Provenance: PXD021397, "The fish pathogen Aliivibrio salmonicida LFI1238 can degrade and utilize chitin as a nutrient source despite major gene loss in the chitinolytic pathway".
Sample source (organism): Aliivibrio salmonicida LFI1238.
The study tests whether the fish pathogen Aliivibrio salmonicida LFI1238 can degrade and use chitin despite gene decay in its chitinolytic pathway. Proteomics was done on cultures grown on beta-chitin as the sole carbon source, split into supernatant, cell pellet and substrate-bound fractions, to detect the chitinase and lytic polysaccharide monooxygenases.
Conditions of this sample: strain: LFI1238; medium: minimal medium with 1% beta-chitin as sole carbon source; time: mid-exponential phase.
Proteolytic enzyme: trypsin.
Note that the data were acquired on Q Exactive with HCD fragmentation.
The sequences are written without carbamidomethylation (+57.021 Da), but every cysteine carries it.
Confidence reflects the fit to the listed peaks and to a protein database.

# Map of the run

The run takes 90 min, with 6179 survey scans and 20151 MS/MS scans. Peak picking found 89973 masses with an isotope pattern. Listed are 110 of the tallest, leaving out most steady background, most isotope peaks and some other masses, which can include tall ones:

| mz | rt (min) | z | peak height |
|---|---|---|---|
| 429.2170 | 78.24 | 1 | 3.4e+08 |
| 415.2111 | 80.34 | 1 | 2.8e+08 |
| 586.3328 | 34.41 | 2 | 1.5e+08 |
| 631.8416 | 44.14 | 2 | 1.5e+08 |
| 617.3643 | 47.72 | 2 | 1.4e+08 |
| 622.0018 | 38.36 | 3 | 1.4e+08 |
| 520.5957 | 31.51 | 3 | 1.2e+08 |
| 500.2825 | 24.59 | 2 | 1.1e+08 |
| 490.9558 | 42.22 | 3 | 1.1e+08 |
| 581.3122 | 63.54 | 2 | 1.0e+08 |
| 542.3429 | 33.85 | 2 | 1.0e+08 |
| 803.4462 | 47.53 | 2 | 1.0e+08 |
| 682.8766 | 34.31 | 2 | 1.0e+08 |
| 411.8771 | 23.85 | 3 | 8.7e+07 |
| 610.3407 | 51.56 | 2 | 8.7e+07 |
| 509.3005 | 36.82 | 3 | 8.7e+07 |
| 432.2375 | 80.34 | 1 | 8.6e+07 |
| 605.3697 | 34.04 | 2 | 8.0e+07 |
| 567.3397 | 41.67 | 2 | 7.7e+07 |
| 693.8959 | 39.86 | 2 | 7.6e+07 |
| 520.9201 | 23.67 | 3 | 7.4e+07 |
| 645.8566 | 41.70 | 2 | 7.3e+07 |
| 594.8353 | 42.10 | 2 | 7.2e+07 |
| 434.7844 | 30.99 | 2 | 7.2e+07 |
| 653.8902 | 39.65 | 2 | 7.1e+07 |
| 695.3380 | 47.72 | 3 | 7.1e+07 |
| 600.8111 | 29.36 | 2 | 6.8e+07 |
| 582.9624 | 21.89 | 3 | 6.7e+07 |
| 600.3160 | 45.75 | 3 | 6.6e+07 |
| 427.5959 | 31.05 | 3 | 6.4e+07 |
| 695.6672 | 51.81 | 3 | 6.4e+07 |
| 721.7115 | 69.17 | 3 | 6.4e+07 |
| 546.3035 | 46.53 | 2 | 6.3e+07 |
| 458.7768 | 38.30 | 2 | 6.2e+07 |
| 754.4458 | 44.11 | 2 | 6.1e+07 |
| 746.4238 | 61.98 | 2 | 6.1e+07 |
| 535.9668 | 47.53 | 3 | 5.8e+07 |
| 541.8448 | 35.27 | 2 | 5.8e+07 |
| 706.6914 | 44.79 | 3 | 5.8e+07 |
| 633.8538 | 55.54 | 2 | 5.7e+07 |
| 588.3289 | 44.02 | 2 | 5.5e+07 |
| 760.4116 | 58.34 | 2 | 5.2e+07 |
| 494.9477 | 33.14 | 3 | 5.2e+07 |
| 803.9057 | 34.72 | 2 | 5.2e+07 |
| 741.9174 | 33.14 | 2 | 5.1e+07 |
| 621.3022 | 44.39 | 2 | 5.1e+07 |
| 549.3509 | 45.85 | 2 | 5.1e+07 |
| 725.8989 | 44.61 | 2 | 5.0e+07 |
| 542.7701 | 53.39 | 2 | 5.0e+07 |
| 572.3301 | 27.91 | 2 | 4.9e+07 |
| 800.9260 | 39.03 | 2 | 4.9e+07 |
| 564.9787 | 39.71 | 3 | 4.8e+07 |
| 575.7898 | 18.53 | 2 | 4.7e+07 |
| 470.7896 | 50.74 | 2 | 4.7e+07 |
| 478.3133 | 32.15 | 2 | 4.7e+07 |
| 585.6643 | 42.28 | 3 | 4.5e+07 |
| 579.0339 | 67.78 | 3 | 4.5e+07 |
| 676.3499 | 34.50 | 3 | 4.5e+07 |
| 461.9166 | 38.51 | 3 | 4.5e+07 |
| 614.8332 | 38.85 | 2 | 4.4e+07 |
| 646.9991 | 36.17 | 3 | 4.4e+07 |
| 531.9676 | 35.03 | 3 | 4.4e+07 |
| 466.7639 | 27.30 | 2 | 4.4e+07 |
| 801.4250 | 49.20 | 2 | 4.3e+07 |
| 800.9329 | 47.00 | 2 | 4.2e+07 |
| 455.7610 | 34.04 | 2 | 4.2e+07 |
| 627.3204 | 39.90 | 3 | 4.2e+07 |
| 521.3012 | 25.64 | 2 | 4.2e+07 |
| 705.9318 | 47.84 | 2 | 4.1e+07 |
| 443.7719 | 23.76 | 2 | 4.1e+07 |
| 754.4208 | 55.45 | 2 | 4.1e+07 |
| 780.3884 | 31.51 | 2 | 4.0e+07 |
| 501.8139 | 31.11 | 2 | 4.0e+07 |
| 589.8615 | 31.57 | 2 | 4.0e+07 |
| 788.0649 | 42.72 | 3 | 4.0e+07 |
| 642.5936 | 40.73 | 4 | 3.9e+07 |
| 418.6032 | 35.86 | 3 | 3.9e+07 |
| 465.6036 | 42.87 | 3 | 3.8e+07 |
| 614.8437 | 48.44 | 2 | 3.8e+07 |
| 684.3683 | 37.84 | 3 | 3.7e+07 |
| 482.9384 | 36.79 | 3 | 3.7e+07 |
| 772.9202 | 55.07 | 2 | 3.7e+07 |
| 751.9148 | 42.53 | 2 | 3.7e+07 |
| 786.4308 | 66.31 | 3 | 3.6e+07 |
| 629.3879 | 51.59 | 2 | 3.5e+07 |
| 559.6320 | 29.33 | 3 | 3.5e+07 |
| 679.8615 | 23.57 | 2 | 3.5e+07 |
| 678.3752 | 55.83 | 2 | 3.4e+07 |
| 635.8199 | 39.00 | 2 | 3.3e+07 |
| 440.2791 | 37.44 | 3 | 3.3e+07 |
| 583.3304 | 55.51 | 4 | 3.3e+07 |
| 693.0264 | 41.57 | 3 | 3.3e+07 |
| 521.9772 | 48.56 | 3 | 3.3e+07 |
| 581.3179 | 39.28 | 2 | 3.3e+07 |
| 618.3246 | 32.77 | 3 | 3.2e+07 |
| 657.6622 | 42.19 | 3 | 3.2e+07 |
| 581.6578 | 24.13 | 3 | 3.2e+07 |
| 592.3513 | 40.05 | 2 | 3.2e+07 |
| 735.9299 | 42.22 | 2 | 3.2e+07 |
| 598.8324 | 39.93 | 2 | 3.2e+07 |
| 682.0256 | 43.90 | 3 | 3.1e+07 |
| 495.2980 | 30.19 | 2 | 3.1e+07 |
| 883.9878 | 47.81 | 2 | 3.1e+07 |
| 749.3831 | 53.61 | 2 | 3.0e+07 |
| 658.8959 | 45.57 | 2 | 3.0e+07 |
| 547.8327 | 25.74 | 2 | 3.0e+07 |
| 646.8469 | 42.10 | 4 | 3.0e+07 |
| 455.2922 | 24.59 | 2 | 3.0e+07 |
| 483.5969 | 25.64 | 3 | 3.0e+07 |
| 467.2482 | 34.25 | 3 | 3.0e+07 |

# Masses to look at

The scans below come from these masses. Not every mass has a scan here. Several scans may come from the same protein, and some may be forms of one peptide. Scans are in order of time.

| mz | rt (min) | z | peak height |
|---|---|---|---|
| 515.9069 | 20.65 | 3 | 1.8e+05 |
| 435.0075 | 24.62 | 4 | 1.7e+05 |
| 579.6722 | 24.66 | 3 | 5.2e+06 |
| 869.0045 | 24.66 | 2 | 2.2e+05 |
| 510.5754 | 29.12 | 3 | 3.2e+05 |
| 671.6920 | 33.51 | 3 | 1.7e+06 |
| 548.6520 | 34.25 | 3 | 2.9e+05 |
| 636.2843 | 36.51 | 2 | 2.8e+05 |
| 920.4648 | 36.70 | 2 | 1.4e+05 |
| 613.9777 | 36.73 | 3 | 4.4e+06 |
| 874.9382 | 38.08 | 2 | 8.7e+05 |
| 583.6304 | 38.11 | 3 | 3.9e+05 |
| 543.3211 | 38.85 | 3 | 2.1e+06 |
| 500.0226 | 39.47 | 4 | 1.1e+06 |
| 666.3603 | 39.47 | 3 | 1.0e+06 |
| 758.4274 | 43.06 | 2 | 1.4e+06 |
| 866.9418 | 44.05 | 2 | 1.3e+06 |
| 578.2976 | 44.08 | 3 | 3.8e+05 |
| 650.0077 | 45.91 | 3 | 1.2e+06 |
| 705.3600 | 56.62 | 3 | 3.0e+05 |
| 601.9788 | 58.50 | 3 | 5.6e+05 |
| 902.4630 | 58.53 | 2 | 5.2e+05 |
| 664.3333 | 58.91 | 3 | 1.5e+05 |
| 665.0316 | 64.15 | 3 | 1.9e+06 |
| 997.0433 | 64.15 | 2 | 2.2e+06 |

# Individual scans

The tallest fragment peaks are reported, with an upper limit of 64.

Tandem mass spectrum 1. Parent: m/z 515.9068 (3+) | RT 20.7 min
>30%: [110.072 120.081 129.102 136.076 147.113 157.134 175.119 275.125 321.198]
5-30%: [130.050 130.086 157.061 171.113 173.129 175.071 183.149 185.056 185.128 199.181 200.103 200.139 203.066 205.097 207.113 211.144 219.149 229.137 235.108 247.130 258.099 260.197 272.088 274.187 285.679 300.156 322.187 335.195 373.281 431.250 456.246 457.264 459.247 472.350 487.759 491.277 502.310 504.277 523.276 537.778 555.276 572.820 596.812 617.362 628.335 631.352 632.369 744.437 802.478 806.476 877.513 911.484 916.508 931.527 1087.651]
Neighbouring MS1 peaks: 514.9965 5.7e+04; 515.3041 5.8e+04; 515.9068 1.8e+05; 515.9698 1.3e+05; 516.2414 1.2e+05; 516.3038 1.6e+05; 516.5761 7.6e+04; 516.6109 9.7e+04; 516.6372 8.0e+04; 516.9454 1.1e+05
Sequences that fit:
#1 DSSFAM(ox)M(ox)LEAQKR, probability 0.99
Protein: Glutathione synthetase (gshB, B6EMV4)
Peak assignments:
  120.081 F immonium
  175.071 a2
  175.119 y1
  185.056 b2-H2O
  203.066 b2
  272.088 b3-H2O
  502.310 y4
  523.276 y9-CH4SO++
  555.276 y9++
  631.352 y5
  744.437 y6
Likely interfering peptide: ALHHPLAGNYVIIK, 3+, precursor 515.97. Ions: y1 147.113, b2 185.128, y2 260.197, b3 322.187, y3 373.281, b4 459.247, y4 472.350, y7 806.476, y8 877.513, b9 911.484, y10 1087.651

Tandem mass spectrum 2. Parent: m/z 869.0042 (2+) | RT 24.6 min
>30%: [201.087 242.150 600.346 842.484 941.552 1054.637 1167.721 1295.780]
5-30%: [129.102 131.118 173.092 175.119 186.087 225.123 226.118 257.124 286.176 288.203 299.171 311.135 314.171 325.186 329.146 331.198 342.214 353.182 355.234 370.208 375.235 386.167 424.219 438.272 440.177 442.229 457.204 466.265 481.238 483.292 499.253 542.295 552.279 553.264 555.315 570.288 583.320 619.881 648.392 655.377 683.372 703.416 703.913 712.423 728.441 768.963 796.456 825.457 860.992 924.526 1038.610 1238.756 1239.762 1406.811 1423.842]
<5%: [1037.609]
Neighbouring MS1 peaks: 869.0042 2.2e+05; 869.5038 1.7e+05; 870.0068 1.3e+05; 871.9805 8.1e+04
Sequences that fit:
#1 AEIQGALIVNKPQSLR, probability 0.99
Protein: Glutathione synthetase (gshB, B6EMV4)
Peak assignments:
  173.092 a2
  175.119 y1
  186.087 internal QG
  201.087 b2
  226.118 internal PQ
  242.150 internal IQ
  257.124 internal QGA
  286.176 a3
  288.203 y2
  299.171 internal IQG
  314.171 b3
  342.214 internal VNK
  355.234 internal GALI
  370.208 internal IQGA
  375.235 y3
  424.219 b4-H2O
  442.229 b4
  481.238 b5-H2O
  499.253 b5
  542.295 a6
  552.279 b6-H2O
  553.264 b6-NH3
  570.288 b6
  583.320 y5-NH3
  600.346 y5
  619.881 y11++
  648.392 y12++
  655.377 a7
  683.372 b7
  703.416 y13-H2O++
  703.913 y13-NH3++
  712.423 y13++
  728.441 y6
  768.963 y14++
  796.456 b8
  825.457 y7-NH3
  842.484 y7
  924.526 y8-NH3
  941.552 y8
  1037.609 y9-NH3
  1038.610 y9-NH3 iso1
  1054.637 y9
  1167.721 y10
  1238.756 y11
  1239.762 y11 iso1
  1295.780 y12
  1406.811 y13-NH3
  1423.842 y13

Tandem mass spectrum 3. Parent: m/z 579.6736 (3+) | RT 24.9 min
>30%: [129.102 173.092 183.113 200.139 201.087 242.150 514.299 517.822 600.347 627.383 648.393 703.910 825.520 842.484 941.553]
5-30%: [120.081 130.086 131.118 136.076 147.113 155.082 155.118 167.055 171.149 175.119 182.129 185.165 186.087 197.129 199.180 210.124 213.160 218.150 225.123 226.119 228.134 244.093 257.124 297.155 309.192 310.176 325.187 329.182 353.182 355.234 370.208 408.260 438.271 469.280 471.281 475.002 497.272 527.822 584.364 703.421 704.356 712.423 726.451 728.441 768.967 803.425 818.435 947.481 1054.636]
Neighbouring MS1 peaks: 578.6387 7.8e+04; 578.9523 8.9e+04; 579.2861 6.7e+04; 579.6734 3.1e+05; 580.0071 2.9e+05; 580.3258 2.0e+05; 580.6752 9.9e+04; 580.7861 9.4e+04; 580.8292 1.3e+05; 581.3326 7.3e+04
The same neutral mass as scan 2, in a different charge state and at about the same time. The peaks in common include that scan's y5, y6, y7, y8, y9, y12++, y13++ and y14++.
Sequences that fit:
#1 AEIQGALIVNKPQSLR, probability 0.99
Protein: Glutathione synthetase (gshB, B6EMV4)
Peak assignments:
  173.092 a2
  175.119 y1
  201.087 b2
  242.150 internal GAL
  257.124 internal QGA
  329.182 internal QSL
  355.234 internal GALI
  370.208 internal IQGA
  471.281 y8++
  527.822 y9++
  584.364 y10++
  600.347 y5
  648.393 y12++
  703.421 y13-H2O++
  703.910 y13-NH3++
  712.423 y13++
  728.441 y6
  768.967 y14++
  842.484 y7
  941.553 y8
  1054.636 y9

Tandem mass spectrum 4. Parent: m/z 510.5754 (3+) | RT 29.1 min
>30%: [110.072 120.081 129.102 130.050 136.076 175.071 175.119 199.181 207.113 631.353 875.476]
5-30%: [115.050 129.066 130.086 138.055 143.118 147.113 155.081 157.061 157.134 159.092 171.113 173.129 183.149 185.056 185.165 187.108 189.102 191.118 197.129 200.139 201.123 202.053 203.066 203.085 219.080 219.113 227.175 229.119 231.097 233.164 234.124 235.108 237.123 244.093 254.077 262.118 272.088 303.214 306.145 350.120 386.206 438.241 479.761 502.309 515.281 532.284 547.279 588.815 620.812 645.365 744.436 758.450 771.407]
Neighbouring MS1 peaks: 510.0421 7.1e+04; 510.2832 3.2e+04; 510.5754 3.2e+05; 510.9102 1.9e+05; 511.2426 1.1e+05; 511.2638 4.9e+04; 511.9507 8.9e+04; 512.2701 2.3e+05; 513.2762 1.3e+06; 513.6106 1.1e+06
Against scan 1, this peptide measures about 15.99 Da lighter. Shared peaks include that scan's b2, y1, y4, y5 and y6. Moved by the same mass, divided by the ion's charge: scan 1's y9++ to 547.279.
Sequences that fit:
#1 DSSFAM(ox)MLEAQKR, probability 0.99
Protein: Glutathione synthetase (gshB, B6EMV4)
Peak assignments:
  120.081 F immonium
  175.071 a2
  175.119 y1
  185.056 b2-H2O
  203.066 b2
  272.088 b3-H2O
  303.214 y2
  306.145 internal SFA
  350.120 internal AM(ox)M
  438.241 y7++
  502.309 y4
  515.281 y9-CH4SO++
  547.279 y9++
  588.815 y10-CH4SO++
  620.812 y10++
  631.353 y5
  744.436 y6
  875.476 y7

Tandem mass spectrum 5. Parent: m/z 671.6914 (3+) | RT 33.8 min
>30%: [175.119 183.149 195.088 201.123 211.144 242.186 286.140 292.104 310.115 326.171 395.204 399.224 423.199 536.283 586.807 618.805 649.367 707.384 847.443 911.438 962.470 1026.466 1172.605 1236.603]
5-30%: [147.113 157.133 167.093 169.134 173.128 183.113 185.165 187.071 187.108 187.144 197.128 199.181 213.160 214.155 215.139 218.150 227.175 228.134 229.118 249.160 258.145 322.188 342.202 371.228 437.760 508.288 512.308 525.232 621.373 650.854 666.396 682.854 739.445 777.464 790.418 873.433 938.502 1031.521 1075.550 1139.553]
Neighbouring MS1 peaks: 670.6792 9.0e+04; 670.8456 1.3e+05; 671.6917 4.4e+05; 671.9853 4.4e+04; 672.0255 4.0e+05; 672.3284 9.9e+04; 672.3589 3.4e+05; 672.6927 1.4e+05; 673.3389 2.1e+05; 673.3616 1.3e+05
Sequences that fit:
#1 HGDIILKPLDGM(ox)GGASIFR, probability 0.99
Protein: Glutathione synthetase (gshB, B6EMV4)
Peak assignments:
  167.093 a2
  173.128 internal SI-CO
  175.119 y1
  183.113 internal SI-H2O
  183.149 internal PL-CO
  195.088 b2
  199.181 internal II-CO
  201.123 internal SI
  211.144 internal PL
  227.175 internal II
  229.118 internal DI
  242.186 internal LK
  286.140 internal GDI
  292.104 b3-H2O
  310.115 b3
  322.188 y2
  326.171 internal PLD
  342.202 internal DII
  395.204 a4
  399.224 internal GDII
  423.199 b4
  437.760 b8++
  508.288 a5
  536.283 b5
  586.807 y12-CH4SO++
  618.805 y12++
  621.373 a6
  649.367 b6
  650.854 y13-CH4SO++
  682.854 y13++
  707.384 y7
  777.464 b7
  790.418 y8-CH4SO
  847.443 y9-CH4SO
  911.438 y9
  938.502 y18++
  962.470 y10-CH4SO
  1026.466 y10
  1075.550 y11-CH4SO
  1139.553 y11
  1172.605 y12-CH4SO
  1236.603 y12

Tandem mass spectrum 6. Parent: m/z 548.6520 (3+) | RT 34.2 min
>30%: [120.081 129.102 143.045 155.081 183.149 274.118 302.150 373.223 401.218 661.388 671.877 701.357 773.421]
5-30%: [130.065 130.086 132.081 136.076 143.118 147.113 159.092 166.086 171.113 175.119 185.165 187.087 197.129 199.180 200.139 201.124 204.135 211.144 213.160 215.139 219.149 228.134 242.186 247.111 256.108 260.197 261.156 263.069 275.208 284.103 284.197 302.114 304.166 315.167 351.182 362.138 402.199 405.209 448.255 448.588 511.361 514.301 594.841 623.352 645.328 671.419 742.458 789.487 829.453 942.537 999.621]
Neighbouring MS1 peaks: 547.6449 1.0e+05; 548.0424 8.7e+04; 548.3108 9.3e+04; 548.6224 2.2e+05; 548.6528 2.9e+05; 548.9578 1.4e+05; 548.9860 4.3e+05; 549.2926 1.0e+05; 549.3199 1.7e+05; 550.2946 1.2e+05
Sequences that fit:
#1 LGIVM(ox)DPISSINIKK, probability 0.90
Protein: Glutathione synthetase (gshB, B6EMV4)
Peak assignments:
  129.102 y1-H2O
  130.086 y1-NH3
  143.118 a2
  147.113 y1
  171.113 b2
  275.208 y2
  284.197 b3
  645.328 b6
  671.877 y12-H2O++
  789.487 y7
  999.621 y9

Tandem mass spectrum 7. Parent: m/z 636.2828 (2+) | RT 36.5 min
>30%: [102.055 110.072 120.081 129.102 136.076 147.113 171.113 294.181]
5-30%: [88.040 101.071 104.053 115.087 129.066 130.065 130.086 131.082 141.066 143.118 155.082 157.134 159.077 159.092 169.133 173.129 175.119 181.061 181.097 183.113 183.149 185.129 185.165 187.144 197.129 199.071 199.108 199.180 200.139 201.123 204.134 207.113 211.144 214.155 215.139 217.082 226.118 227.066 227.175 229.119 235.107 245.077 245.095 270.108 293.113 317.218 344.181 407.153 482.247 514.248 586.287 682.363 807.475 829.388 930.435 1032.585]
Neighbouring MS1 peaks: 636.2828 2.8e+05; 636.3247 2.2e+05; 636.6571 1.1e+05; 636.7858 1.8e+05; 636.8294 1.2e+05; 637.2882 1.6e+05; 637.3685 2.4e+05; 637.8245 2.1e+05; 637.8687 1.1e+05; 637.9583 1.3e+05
Sequences that fit:
#1 EDPTGWYEFK, probability 0.99
Protein: Glutathione synthetase (gshB, B6EMV4)
Peak assignments:
  88.040 D immonium
  102.055 a1
  120.081 F immonium
  129.102 y1-H2O
  130.086 y1-NH3
  136.076 Y immonium
  147.113 y1
  159.092 W immonium
  217.082 a2
  227.066 b2-H2O
  245.077 b2
  294.181 y2
  514.248 y8++
  586.287 y4
  829.388 y6
  930.435 y7

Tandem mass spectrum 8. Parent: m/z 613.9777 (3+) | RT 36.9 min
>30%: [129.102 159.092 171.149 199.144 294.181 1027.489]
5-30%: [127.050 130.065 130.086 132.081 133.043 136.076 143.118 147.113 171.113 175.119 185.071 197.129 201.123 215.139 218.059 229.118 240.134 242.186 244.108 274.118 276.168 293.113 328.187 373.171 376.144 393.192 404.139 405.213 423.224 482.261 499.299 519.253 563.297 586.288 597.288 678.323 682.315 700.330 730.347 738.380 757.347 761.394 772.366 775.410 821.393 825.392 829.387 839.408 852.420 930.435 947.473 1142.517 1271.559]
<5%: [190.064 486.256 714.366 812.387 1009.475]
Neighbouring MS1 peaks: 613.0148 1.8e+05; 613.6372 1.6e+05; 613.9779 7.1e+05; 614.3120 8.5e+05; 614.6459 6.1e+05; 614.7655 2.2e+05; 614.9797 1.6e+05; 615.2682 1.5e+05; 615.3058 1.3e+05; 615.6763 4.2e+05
Compared with scan 7, the neutral mass is about 568.36 Da heavier. Shared peaks include scan 7's y1, y2, y4, y6 and y7.
Sequences that fit:
#1 VVELKEDPTGWYEFK, probability 0.99
Protein: Glutathione synthetase (gshB, B6EMV4)
Peak assignments:
  129.102 y1-H2O
  130.086 y1-NH3
  136.076 Y immonium
  147.113 y1
  159.092 W immonium
  171.149 a2
  199.144 b2
  201.123 internal VE-CO
  229.118 internal VE
  242.186 internal LK
  244.108 internal GW
  293.113 internal YE
  294.181 y2
  328.187 b3
  373.171 internal KED
  405.213 y3-H2O
  423.224 y3
  486.256 internal LKED
  586.288 y4
  700.330 y11++
  772.366 y5
  812.387 y13-H2O++
  821.393 y13++
  829.387 y6
  930.435 y7
  1009.475 y8-H2O
  1027.489 y8
  1142.517 y9
  1271.559 y10

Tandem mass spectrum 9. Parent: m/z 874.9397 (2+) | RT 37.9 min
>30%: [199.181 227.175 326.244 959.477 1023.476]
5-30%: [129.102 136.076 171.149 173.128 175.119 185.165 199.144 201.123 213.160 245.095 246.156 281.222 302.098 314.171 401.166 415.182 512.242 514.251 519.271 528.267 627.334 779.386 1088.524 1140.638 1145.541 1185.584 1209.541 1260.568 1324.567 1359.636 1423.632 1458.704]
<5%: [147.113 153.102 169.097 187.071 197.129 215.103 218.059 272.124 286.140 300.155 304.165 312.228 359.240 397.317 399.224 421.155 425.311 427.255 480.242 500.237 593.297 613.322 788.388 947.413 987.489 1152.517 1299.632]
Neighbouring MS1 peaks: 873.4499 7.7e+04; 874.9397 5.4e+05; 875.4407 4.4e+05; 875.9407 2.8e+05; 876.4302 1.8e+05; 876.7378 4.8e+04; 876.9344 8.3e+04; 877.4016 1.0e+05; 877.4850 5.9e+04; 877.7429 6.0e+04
Sequences that fit:
#1 ILVVDGEPM(ox)PYCLAR, probability 0.99
Protein: Glutathione synthetase (gshB, B6EMV4)
Peak assignments:
  136.076 Y immonium
  171.149 internal VV-CO
  175.119 y1
  185.165 internal LV-CO
  187.071 internal GE
  199.144 internal VV
  199.181 a2
  213.160 internal LV
  215.103 internal VD
  227.175 b2
  245.095 internal PM(ox)
  246.156 y2
  272.124 internal VDG
  302.098 internal DGE
  312.228 internal LVV
  314.171 internal VVD
  326.244 b3
  359.240 y3
  397.317 a4
  401.166 internal VDGE
  421.155 internal PYC
  425.311 b4
  427.255 internal LVVD
  480.242 y8-CH4SO++
  512.242 y8++
  519.271 y4
  779.386 y6
  959.477 y8-CH4SO
  1023.476 y8
  1088.524 y9-CH4SO
  1145.541 y10-CH4SO
  1152.517 y9
  1209.541 y10
  1260.568 y11-CH4SO
  1324.567 y11
  1359.636 y12-CH4SO
  1423.632 y12
  1458.704 y13-CH4SO

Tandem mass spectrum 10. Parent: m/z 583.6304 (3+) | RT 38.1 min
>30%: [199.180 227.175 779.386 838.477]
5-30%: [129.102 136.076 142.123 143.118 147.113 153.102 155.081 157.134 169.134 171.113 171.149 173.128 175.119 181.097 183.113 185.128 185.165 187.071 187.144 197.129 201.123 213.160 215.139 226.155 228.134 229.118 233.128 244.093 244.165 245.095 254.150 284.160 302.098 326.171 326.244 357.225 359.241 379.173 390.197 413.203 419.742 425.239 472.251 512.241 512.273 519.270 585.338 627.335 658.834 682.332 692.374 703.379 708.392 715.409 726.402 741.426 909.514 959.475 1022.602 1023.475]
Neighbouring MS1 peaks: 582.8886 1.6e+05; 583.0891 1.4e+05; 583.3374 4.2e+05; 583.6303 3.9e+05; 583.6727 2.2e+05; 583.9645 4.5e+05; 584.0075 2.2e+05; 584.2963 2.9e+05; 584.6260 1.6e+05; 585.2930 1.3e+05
Same neutral mass as scan 9, in a different charge state and at about the same time. Shared peaks include scan 9's b2, b3, y1, y3, y4, y6, y8 and y8++.
Sequences that fit:
#1 ILVVDGEPM(ox)PYCLAR, probability 0.99
Protein: Glutathione synthetase (gshB, B6EMV4)
Peak assignments:
  136.076 Y immonium
  175.119 y1
  199.180 a2
  227.175 b2
  302.098 internal DGE
  326.244 b3
  359.241 y3
  390.197 y6++
  512.241 y8++
  519.270 y4
  682.332 y5
  708.392 b7-H2O
  726.402 b7
  779.386 y6
  959.475 y8-CH4SO
  1023.475 y8

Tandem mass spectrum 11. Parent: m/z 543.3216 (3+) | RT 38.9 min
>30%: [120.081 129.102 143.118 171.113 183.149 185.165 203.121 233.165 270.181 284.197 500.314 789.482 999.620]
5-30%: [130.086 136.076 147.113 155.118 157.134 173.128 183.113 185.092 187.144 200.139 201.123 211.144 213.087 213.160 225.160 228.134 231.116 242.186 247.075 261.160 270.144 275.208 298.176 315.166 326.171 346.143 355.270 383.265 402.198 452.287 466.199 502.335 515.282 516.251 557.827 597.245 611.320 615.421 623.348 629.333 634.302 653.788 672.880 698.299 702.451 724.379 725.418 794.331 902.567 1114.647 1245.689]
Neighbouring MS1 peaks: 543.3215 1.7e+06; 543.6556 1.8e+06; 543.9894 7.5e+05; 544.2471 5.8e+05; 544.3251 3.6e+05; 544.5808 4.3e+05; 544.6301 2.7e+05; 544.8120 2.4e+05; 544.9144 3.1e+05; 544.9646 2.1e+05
Relative to scan 6, the neutral mass is about 15.99 Da lighter. The peaks in common include that scan's b2, b3, y1, y2, y7 and y9. Shifted by that mass: scan 6's b6 to 629.333.
Sequences that fit:
#1 LGIVMDPISSINIKK, probability 0.99
Protein: Glutathione synthetase (gshB, B6EMV4)
Peak assignments:
  129.102 y1-H2O
  130.086 y1-NH3
  143.118 a2
  147.113 y1
  171.113 b2
  173.128 internal IS-CO
  183.113 internal IS-H2O
  183.149 internal PI-CO
  185.092 internal DP-CO
  185.165 internal IV-CO
  200.139 internal IN-CO
  201.123 internal IS
  203.121 internal VM-CO
  211.144 internal PI
  213.087 internal DP
  213.160 internal IV
  228.134 internal IN
  231.116 internal VM
  242.186 internal IK
  247.075 internal MD
  270.181 internal GIV
  275.208 y2
  284.197 b3
  298.176 internal PIS
  315.166 internal SIN
  326.171 internal DPI
  346.143 internal VMD
  355.270 a4
  383.265 b4
  402.198 internal SSIN
  500.314 y9++
  502.335 y4
  557.827 y10++
  611.320 b6-H2O
  615.421 y5
  623.348 y11++
  629.333 b6
  672.880 y12++
  702.451 y6
  789.482 y7
  902.567 y8
  999.620 y9
  1114.647 y10
  1245.689 y11

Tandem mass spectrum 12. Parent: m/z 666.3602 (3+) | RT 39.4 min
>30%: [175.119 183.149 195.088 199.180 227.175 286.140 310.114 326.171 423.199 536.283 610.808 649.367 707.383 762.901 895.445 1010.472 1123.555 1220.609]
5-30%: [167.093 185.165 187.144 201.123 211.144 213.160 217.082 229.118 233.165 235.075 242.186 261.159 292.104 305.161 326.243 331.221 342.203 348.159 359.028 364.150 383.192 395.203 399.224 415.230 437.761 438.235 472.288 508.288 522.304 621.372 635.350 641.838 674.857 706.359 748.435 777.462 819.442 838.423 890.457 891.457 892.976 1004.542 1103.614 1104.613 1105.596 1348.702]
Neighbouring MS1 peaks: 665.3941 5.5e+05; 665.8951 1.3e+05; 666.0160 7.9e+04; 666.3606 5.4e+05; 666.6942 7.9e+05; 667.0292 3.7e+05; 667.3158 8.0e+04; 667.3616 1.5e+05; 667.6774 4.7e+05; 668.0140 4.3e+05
Relative to scan 5, this peptide measures about 15.99 Da lighter. The peaks in common include that scan's b3, b4, b5, b6, b7, b8++, y1 and y7. Moved by the same mass, divided by the ion's charge: that scan's y9 to 895.445, y10 to 1010.472, y11 to 1123.555, y12 to 1220.609, y12++ to 610.808.
Sequences that fit:
#1 HGDIILKPLDGMGGASIFR, probability 0.99
Protein: Glutathione synthetase (gshB, B6EMV4)
Peak assignments:
  167.093 a2
  175.119 y1
  183.149 internal PL-CO
  195.088 b2
  199.180 internal II-CO
  201.123 internal SI
  211.144 internal PL
  227.175 internal II
  229.118 internal DI
  233.165 internal IF-CO
  242.186 internal LK
  261.159 internal IF
  286.140 internal GDI
  292.104 b3-H2O
  305.161 y2-NH3
  310.114 b3
  326.171 internal PLD
  342.203 internal DII
  383.192 internal PLDG
  395.203 a4
  399.224 internal GDII
  423.199 b4
  437.761 b8++
  508.288 a5
  522.304 y4
  536.283 b5
  610.808 y12++
  621.372 a6
  649.367 b6
  674.857 y13++
  707.383 y7
  777.462 b7
  838.423 y8
  895.445 y9
  1010.472 y10
  1123.555 y11
  1220.609 y12
  1348.702 y13

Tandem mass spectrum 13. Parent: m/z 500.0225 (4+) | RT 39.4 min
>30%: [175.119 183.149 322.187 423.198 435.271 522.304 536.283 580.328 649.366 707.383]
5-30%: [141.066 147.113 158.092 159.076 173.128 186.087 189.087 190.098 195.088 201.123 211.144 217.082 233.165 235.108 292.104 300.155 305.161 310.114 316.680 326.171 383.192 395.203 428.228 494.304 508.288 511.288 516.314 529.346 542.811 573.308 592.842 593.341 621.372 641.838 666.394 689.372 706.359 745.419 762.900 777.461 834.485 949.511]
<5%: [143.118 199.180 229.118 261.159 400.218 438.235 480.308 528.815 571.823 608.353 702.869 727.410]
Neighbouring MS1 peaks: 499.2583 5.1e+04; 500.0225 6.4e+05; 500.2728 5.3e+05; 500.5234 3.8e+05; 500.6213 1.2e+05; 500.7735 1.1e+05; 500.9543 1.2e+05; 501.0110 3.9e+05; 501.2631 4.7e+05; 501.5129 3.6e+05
Same neutral mass as scan 12, at another charge and at about the same time. Recurring here: that scan's b3, b4, b5, b6, b7, y1, y4 and y7.
Sequences that fit:
#1 HGDIILKPLDGMGGASIFR, probability 0.99
Protein: Glutathione synthetase (gshB, B6EMV4)
Peak assignments:
  141.066 internal AS-H2O
  158.092 y1-NH3
  159.076 internal AS
  173.128 internal SI-CO
  175.119 y1
  183.149 internal PL-CO
  186.087 internal GGA
  195.088 b2
  201.123 internal SI
  211.144 internal PL
  229.118 internal DI
  233.165 internal IF-CO
  261.159 internal IF
  292.104 b3-H2O
  305.161 y2-NH3
  310.114 b3
  316.680 y6-H2O++
  322.187 y2
  326.171 internal PLD
  383.192 internal PLDG
  395.203 a4
  423.198 b4
  435.271 y3
  494.304 b9++
  508.288 a5
  522.304 y4
  536.283 b5
  542.811 b10-H2O++
  580.328 b11++
  593.341 y5
  621.372 a6
  649.366 b6
  689.372 y7-H2O
  702.869 b14++
  707.383 y7
  777.461 b7

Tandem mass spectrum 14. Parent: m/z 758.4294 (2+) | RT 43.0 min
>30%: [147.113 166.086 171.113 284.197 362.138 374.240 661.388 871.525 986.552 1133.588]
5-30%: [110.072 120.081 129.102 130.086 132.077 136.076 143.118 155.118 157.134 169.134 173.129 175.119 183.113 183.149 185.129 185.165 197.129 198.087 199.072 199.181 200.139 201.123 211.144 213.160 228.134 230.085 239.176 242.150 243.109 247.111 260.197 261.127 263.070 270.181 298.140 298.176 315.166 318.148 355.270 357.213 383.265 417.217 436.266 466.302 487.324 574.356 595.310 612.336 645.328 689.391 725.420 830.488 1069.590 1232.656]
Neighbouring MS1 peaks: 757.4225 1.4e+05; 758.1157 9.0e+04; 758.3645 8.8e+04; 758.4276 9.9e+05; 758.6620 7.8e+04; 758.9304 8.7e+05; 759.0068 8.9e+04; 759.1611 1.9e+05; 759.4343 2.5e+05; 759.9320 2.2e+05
Against scan 6, this peptide measures about 128.09 Da lighter. The peaks in common include scan 6's b2, b3, b6 and y1. Moved by the same mass: scan 6's y7 to 661.388 (y6 here), y9 to 871.525 (y8 here).
Sequences that fit:
#1 LGIVM(ox)DPISSINIK, probability 0.99
Protein: Glutathione synthetase (gshB, B6EMV4)
Peak assignments:
  129.102 y1-H2O
  130.086 y1-NH3
  143.118 a2
  147.113 y1
  171.113 b2
  173.129 internal IS-CO
  183.113 internal IS-H2O
  183.149 internal PI-CO
  185.165 internal IV-CO
  200.139 internal IN-CO
  201.123 internal IS
  211.144 internal PI
  213.160 internal IV
  228.134 internal IN
  247.111 internal VM(ox)
  260.197 y2
  263.070 internal M(ox)D
  270.181 internal GIV
  284.197 b3
  298.176 internal PIS
  315.166 internal SIN
  355.270 a4
  357.213 y3-NH3
  362.138 internal VM(ox)D
  374.240 y3
  383.265 b4
  417.217 internal GIVM(ox)
  436.266 y8++
  466.302 b5-CH4SO
  487.324 y4
  574.356 y5
  612.336 internal PISSIN
  645.328 b6
  661.388 y6
  871.525 y8
  986.552 y9
  1069.590 y10-CH4SO
  1133.588 y10
  1232.656 y11

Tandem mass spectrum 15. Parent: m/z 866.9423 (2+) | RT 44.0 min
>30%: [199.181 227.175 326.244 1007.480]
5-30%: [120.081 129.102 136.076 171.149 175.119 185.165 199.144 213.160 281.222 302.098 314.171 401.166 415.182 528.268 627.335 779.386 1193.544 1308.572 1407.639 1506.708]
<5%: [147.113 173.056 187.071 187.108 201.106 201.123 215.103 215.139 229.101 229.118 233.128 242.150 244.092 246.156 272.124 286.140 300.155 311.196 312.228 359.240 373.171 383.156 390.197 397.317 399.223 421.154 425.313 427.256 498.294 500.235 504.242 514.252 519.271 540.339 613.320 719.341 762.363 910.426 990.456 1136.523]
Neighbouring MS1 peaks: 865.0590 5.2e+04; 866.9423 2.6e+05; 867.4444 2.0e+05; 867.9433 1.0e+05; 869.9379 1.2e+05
Relative to scan 9, the neutral mass is about 15.99 Da lighter. Recurring here: that scan's b2, b3, b4, y1, y2, y3, y4 and y6. Moved by the same mass, divided by the ion's charge: scan 9's y8 to 1007.480, y8++ to 504.242, y9 to 1136.523, y10 to 1193.544, y11 to 1308.572.
Sequences that fit:
#1 ILVVDGEPMPYCLAR, probability 0.99
Protein: Glutathione synthetase (gshB, B6EMV4)
Peak assignments:
  136.076 Y immonium
  171.149 internal VV-CO
  173.056 internal DG
  175.119 y1
  185.165 internal LV-CO
  187.071 internal GE
  187.108 internal VD-CO
  199.144 internal VV
  199.181 a2
  201.106 internal PM-CO
  213.160 internal LV
  215.103 internal VD
  227.175 b2
  229.101 internal PM
  246.156 y2
  272.124 internal VDG
  302.098 internal DGE
  312.228 internal LVV
  314.171 internal VVD
  326.244 b3
  359.240 y3
  397.317 a4
  401.166 internal VDGE
  421.154 internal PYC
  425.313 b4
  427.256 internal LVVD
  504.242 y8++
  519.271 y4
  540.339 b5
  762.363 y6-NH3
  779.386 y6
  910.426 y7
  990.456 y8-NH3
  1007.480 y8
  1136.523 y9
  1193.544 y10
  1308.572 y11
  1407.639 y12
  1506.708 y13

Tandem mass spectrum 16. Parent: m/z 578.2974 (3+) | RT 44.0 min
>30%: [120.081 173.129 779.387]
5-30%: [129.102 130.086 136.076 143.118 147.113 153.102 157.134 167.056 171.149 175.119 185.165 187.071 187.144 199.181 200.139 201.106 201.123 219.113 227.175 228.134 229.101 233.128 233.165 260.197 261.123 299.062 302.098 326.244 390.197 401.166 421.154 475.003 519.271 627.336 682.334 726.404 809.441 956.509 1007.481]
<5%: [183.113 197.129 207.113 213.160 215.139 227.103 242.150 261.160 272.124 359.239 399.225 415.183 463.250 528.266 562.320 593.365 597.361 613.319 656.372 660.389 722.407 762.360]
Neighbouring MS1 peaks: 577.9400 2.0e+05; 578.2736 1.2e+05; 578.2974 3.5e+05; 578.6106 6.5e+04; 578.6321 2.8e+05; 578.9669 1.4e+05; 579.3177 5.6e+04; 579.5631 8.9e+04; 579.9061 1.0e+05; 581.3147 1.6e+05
The same neutral mass as scan 15, in a different charge state and at about the same time. Shared peaks include that scan's b2, b3, y1, y3, y4, y6 and y8.
Sequences that fit:
#1 ILVVDGEPMPYCLAR, probability 0.99
Protein: Glutathione synthetase (gshB, B6EMV4)
Peak assignments:
  136.076 Y immonium
  175.119 y1
  185.165 internal LV-CO
  187.071 internal GE
  199.181 a2
  201.106 internal PM-CO
  213.160 internal LV
  227.103 internal EP
  227.175 b2
  229.101 internal PM
  233.128 internal PY-CO
  261.123 internal PY
  272.124 internal VDG
  302.098 internal DGE
  326.244 b3
  359.239 y3
  390.197 y6++
  401.166 internal VDGE
  421.154 internal PYC
  519.271 y4
  597.361 b6
  682.334 y5
  726.404 b7
  762.360 y6-NH3
  779.387 y6
  1007.481 y8
Likely interfering peptide: SIFSEYGLLK, 2+, precursor 578.82. Ions: y1 147.113, b2 201.123, y2 260.197, y5 593.365, y6 722.407, y7 809.441, y8 956.509

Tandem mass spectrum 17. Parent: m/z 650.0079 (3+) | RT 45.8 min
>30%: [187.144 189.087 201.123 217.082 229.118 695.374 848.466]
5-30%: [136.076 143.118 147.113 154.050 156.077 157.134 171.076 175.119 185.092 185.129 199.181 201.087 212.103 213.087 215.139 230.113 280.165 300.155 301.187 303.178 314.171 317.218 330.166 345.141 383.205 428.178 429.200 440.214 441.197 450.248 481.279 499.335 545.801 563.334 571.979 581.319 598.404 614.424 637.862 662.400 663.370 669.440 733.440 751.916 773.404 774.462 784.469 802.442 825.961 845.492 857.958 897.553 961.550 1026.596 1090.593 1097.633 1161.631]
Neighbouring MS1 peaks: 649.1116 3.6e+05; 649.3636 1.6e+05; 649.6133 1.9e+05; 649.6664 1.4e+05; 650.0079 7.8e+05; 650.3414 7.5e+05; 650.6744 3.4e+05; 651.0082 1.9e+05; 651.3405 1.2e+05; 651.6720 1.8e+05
Sequences that fit:
#1 SEQTIDLAELDAVLM(ox)RK, probability 0.99
Protein: Glutathione synthetase (gshB, B6EMV4)
Peak assignments:
  147.113 y1
  157.134 internal LA-CO
  185.129 internal LA
  187.144 internal TI-CO
  189.087 a2
  201.087 internal AE
  201.123 internal ID-CO
  212.103 internal QT-H2O
  215.139 internal TI
  217.082 b2
  229.118 internal ID
  230.113 internal QT
  300.155 internal DLA
  314.171 internal LAE
  330.166 internal TID
  345.141 b3
  428.178 b4-H2O
  429.200 internal DLAE
  450.248 y3
  481.279 y8++
  499.335 y4-CH4SO
  545.801 y9++
  563.334 y4
  581.319 y10++
  598.404 y5-CH4SO
  637.862 y11++
  662.400 y5
  669.440 y6-CH4SO
  695.374 y12++
  733.440 y6
  751.916 y13++
  784.469 y7-CH4SO
  802.442 y14++
  848.466 y7
  857.958 y15-NH3++
  897.553 y8-CH4SO
  961.550 y8
  1026.596 y9-CH4SO
  1090.593 y9
  1097.633 y10-CH4SO
  1161.631 y10

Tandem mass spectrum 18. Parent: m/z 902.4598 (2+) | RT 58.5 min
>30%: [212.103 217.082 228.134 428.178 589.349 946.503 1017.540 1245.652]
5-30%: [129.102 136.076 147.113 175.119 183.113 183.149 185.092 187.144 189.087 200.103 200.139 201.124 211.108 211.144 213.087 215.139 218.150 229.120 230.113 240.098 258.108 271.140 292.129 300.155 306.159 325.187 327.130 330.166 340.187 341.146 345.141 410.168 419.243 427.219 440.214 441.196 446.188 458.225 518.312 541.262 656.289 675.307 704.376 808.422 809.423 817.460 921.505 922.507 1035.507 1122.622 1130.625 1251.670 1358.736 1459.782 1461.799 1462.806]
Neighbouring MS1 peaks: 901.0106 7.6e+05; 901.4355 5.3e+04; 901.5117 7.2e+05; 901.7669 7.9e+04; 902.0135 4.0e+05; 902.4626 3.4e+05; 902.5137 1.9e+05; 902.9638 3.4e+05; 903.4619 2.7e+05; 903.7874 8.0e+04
Relative to scan 17, this peptide measures about 144.10 Da lighter. Shared peaks include scan 17's b2 and b3. Moved by the same mass: that scan's y3 to 306.159 (y2 here), y4 to 419.243 (y3 here), y5 to 518.312 (y4 here), y6 to 589.349 (y5 here), y7 to 704.376 (y6 here).
Sequences that fit:
#1 SEQTIDLAELDAVLMR, probability 0.99
Protein: Glutathione synthetase (gshB, B6EMV4)
Peak assignments:
  175.119 y1
  187.144 internal TI-CO
  189.087 a2
  201.124 internal ID-CO
  212.103 internal QT-H2O
  215.139 internal TI
  217.082 b2
  229.120 internal ID
  230.113 internal QT
  240.098 internal EQ-H2O
  258.108 internal EQ
  300.155 internal DLA
  306.159 y2
  327.130 b3-H2O
  330.166 internal TID
  345.141 b3
  419.243 y3
  428.178 b4-H2O
  446.188 b4
  458.225 internal QTID
  518.312 y4
  541.262 b5-H2O
  589.349 y5
  656.289 b6-H2O
  704.376 y6
  817.460 y7
  946.503 y8
  1017.540 y9
  1130.625 y10
  1245.652 y11
  1358.736 y12
  1459.782 y13

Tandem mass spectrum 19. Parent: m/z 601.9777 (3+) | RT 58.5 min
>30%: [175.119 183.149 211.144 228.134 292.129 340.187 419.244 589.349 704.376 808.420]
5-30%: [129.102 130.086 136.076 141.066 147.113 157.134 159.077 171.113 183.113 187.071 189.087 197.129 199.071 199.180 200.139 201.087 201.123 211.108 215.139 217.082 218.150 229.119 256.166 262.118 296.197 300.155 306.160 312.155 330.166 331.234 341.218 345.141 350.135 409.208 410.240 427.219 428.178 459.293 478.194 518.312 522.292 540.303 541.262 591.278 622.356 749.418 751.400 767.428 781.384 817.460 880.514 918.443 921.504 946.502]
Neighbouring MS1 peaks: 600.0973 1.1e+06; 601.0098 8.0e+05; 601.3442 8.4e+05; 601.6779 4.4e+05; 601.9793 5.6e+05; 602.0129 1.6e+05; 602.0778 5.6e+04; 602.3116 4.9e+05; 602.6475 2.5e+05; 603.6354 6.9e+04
The same neutral mass as scan 18, in a different charge state and at about the same time. Shared peaks include that scan's y1, y2, y3, y4, y5, y6, y7 and y8.
Sequences that fit:
#1 SEQTIDLAELDAVLMR, probability 0.99
Protein: Glutathione synthetase (gshB, B6EMV4)
Peak assignments:
  175.119 y1
  189.087 a2
  199.071 b2-H2O
  217.082 b2
  300.155 internal DLA
  306.160 y2
  312.155 internal TID-H2O
  330.166 internal TID
  345.141 b3
  419.244 y3
  428.178 b4-H2O
  518.312 y4
  541.262 b5-H2O
  589.349 y5
  704.376 y6
  817.460 y7
  946.502 y8
Likely interfering peptide: LNIPLESLIGEYQLAK, 3+, precursor 601.01. Ions: y1 147.113, y2 218.150, b2 228.134, y3 331.234, b3 341.218, y4 459.293, y5 622.356, y6 751.400, b7 767.428, y7 808.420, b8 880.514, y8 921.504

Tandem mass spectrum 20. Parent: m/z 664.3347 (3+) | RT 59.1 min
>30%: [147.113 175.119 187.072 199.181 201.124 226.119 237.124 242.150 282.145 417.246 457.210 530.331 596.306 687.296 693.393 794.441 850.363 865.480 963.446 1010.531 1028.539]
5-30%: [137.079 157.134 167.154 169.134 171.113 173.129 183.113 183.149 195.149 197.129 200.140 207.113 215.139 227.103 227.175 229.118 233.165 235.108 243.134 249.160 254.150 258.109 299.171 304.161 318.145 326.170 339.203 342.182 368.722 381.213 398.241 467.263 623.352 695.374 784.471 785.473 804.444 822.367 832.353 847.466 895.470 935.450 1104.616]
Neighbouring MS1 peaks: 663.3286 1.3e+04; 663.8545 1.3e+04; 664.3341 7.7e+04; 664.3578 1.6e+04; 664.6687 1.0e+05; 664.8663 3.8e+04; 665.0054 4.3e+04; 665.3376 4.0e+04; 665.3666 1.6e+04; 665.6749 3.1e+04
Sequences that fit:
#1 PPFDTEYIYATYILER, probability 0.99
Protein: Glutathione synthetase (gshB, B6EMV4)
Peak assignments:
  175.119 y1
  199.181 internal IL-CO
  207.113 internal YA-CO
  215.139 internal LE-CO
  227.175 internal IL
  235.108 internal YA
  243.134 internal LE
  304.161 y2
  342.182 b3
  417.246 y3
  457.210 b4
  530.331 y4
  687.296 b6
  693.393 y5
  794.441 y6
  822.367 a7
  832.353 b7-H2O
  847.466 y7-H2O
  850.363 b7
  865.480 y7
  935.450 a8
  963.446 b8
  1010.531 y8-H2O
  1028.539 y8

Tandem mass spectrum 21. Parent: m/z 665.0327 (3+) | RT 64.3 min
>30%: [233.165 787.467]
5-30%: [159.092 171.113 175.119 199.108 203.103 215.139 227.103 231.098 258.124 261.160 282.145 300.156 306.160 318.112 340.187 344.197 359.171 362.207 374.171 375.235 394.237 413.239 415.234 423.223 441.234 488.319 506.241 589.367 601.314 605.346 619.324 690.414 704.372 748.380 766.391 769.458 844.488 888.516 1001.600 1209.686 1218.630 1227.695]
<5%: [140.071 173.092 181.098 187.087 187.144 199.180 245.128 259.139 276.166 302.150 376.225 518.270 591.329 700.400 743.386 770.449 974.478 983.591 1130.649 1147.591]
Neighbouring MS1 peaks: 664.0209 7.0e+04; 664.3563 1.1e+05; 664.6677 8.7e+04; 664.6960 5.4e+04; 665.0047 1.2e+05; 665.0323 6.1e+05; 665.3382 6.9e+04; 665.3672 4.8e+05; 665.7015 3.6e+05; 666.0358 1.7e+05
Sequences that fit:
#1 LFTAWFPELTPTTLVTR, probability 0.99
Protein: Glutathione synthetase (gshB, B6EMV4)
Peak assignments:
  159.092 W immonium
  171.113 internal TP-CO
  173.092 internal TA
  175.119 y1
  181.098 internal TP-H2O
  187.144 internal LT-CO
  199.108 internal TP
  203.103 internal TT
  215.139 internal LT
  227.103 internal PE
  233.165 a2
  245.128 internal FP
  258.124 internal AW
  259.139 y2-NH3
  261.160 b2
  276.166 y2
  282.145 internal TPT-H2O
  300.156 internal TPT
  340.187 internal PEL
  344.197 b3-H2O
  359.171 internal TAW
  362.207 b3
  374.171 internal FPE
  375.235 y3
  394.237 y7++
  413.239 internal LTPT
  415.234 b4-H2O
  441.234 internal PELT
  488.319 y4
  506.241 internal FTAW
  589.367 y5
  591.329 a5
  601.314 b5-H2O
  605.346 y11-H2O++
  619.324 b5
  690.414 y6
  748.380 b6-H2O
  766.391 b6
  769.458 y7-H2O
  787.467 y7
  888.516 y8
  974.478 b8-H2O
  983.591 y9-H2O
  1001.600 y9
  1130.649 y10
  1209.686 y11-H2O
  1227.695 y11

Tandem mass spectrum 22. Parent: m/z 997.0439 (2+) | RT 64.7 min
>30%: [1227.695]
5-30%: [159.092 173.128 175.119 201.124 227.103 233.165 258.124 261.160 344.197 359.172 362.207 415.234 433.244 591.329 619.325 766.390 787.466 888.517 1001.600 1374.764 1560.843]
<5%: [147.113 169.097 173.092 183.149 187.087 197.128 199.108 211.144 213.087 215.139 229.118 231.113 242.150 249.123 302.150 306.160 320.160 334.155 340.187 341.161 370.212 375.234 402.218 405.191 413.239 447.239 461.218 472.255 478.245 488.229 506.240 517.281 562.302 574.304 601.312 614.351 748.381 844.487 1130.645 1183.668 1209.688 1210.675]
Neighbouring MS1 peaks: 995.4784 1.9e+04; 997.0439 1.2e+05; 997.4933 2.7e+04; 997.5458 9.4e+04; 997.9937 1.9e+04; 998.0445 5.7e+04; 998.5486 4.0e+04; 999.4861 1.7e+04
The same neutral mass as scan 21, in a different charge state and at about the same time. The peaks in common include that scan's b6, y1, y3, y7, y8, y9, y10 and y11.
Sequences that fit:
#1 LFTAWFPELTPTTLVTR, probability 0.99
Protein: Glutathione synthetase (gshB, B6EMV4)
Peak assignments:
  159.092 W immonium
  173.092 internal TA
  173.128 internal VT-CO
  175.119 y1
  197.128 internal LT-H2O
  199.108 internal TP
  201.124 internal VT
  215.139 internal LT
  227.103 internal PE
  231.113 internal FT-H2O
  233.165 a2
  249.123 internal FT
  258.124 internal AW
  261.160 b2
  302.150 internal FTA-H2O
  306.160 internal WF-CO
  320.160 internal FTA
  334.155 internal WF
  340.187 internal PEL
  341.161 internal TAW-H2O
  344.197 b3-H2O
  359.172 internal TAW
  362.207 b3
  375.234 y3
  405.191 internal AWF
  413.239 internal LTPT
  415.234 b4-H2O
  433.244 b4
  506.240 internal FTAW
  591.329 a5
  601.312 b5-H2O
  614.351 y11++
  619.325 b5
  748.381 b6-H2O
  766.390 b6
  787.466 y7
  888.517 y8
  1001.600 y9
  1130.645 y10
  1209.688 y11-H2O
  1210.675 y11-NH3
  1227.695 y11
  1374.764 y12
  1560.843 y13

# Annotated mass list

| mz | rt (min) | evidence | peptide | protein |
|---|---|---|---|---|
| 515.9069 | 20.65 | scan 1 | DSSFAM(ox)M(ox)LEAQKR | gshB |
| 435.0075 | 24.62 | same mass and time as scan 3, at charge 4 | AEIQGALIVNKPQSLR | gshB |
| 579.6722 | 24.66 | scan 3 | AEIQGALIVNKPQSLR | gshB |
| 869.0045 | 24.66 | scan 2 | AEIQGALIVNKPQSLR | gshB |
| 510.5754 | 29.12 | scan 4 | DSSFAM(ox)MLEAQKR | gshB |
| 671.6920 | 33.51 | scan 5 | HGDIILKPLDGM(ox)GGASIFR | gshB |
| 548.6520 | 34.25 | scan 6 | LGIVM(ox)DPISSINIKK | gshB |
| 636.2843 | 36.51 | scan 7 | EDPTGWYEFK | gshB |
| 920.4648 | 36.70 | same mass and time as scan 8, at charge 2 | VVELKEDPTGWYEFK | gshB |
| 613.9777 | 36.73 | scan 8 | VVELKEDPTGWYEFK | gshB |
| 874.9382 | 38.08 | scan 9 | ILVVDGEPM(ox)PYCLAR | gshB |
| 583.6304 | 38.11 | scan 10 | ILVVDGEPM(ox)PYCLAR | gshB |
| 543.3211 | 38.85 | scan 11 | LGIVMDPISSINIKK | gshB |
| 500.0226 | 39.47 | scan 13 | HGDIILKPLDGMGGASIFR | gshB |
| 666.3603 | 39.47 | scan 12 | HGDIILKPLDGMGGASIFR | gshB |
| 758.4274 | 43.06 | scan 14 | LGIVM(ox)DPISSINIK | gshB |
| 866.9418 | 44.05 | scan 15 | ILVVDGEPMPYCLAR | gshB |
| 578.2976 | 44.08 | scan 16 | ILVVDGEPMPYCLAR | gshB |
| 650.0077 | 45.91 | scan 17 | SEQTIDLAELDAVLM(ox)RK | gshB |
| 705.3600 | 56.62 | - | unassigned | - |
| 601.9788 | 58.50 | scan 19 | SEQTIDLAELDAVLMR | gshB |
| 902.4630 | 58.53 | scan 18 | SEQTIDLAELDAVLMR | gshB |
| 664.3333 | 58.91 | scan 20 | PPFDTEYIYATYILER | gshB |
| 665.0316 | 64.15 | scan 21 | LFTAWFPELTPTTLVTR | gshB |
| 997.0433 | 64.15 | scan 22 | LFTAWFPELTPTTLVTR | gshB |

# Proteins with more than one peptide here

- Scans 1, 2, 3, 4, 5, 6, 7, 8, 9, 10, 11, 12, 13, 14, 15, 16, 17, 18, 19, 20, 21 and 22: 12 peptides of Glutathione synthetase (gshB, B6EMV4). These scans cover residues 14-41, 66-97, 99-130, 136-152, 164-182 and 221-235 of its 328 residues.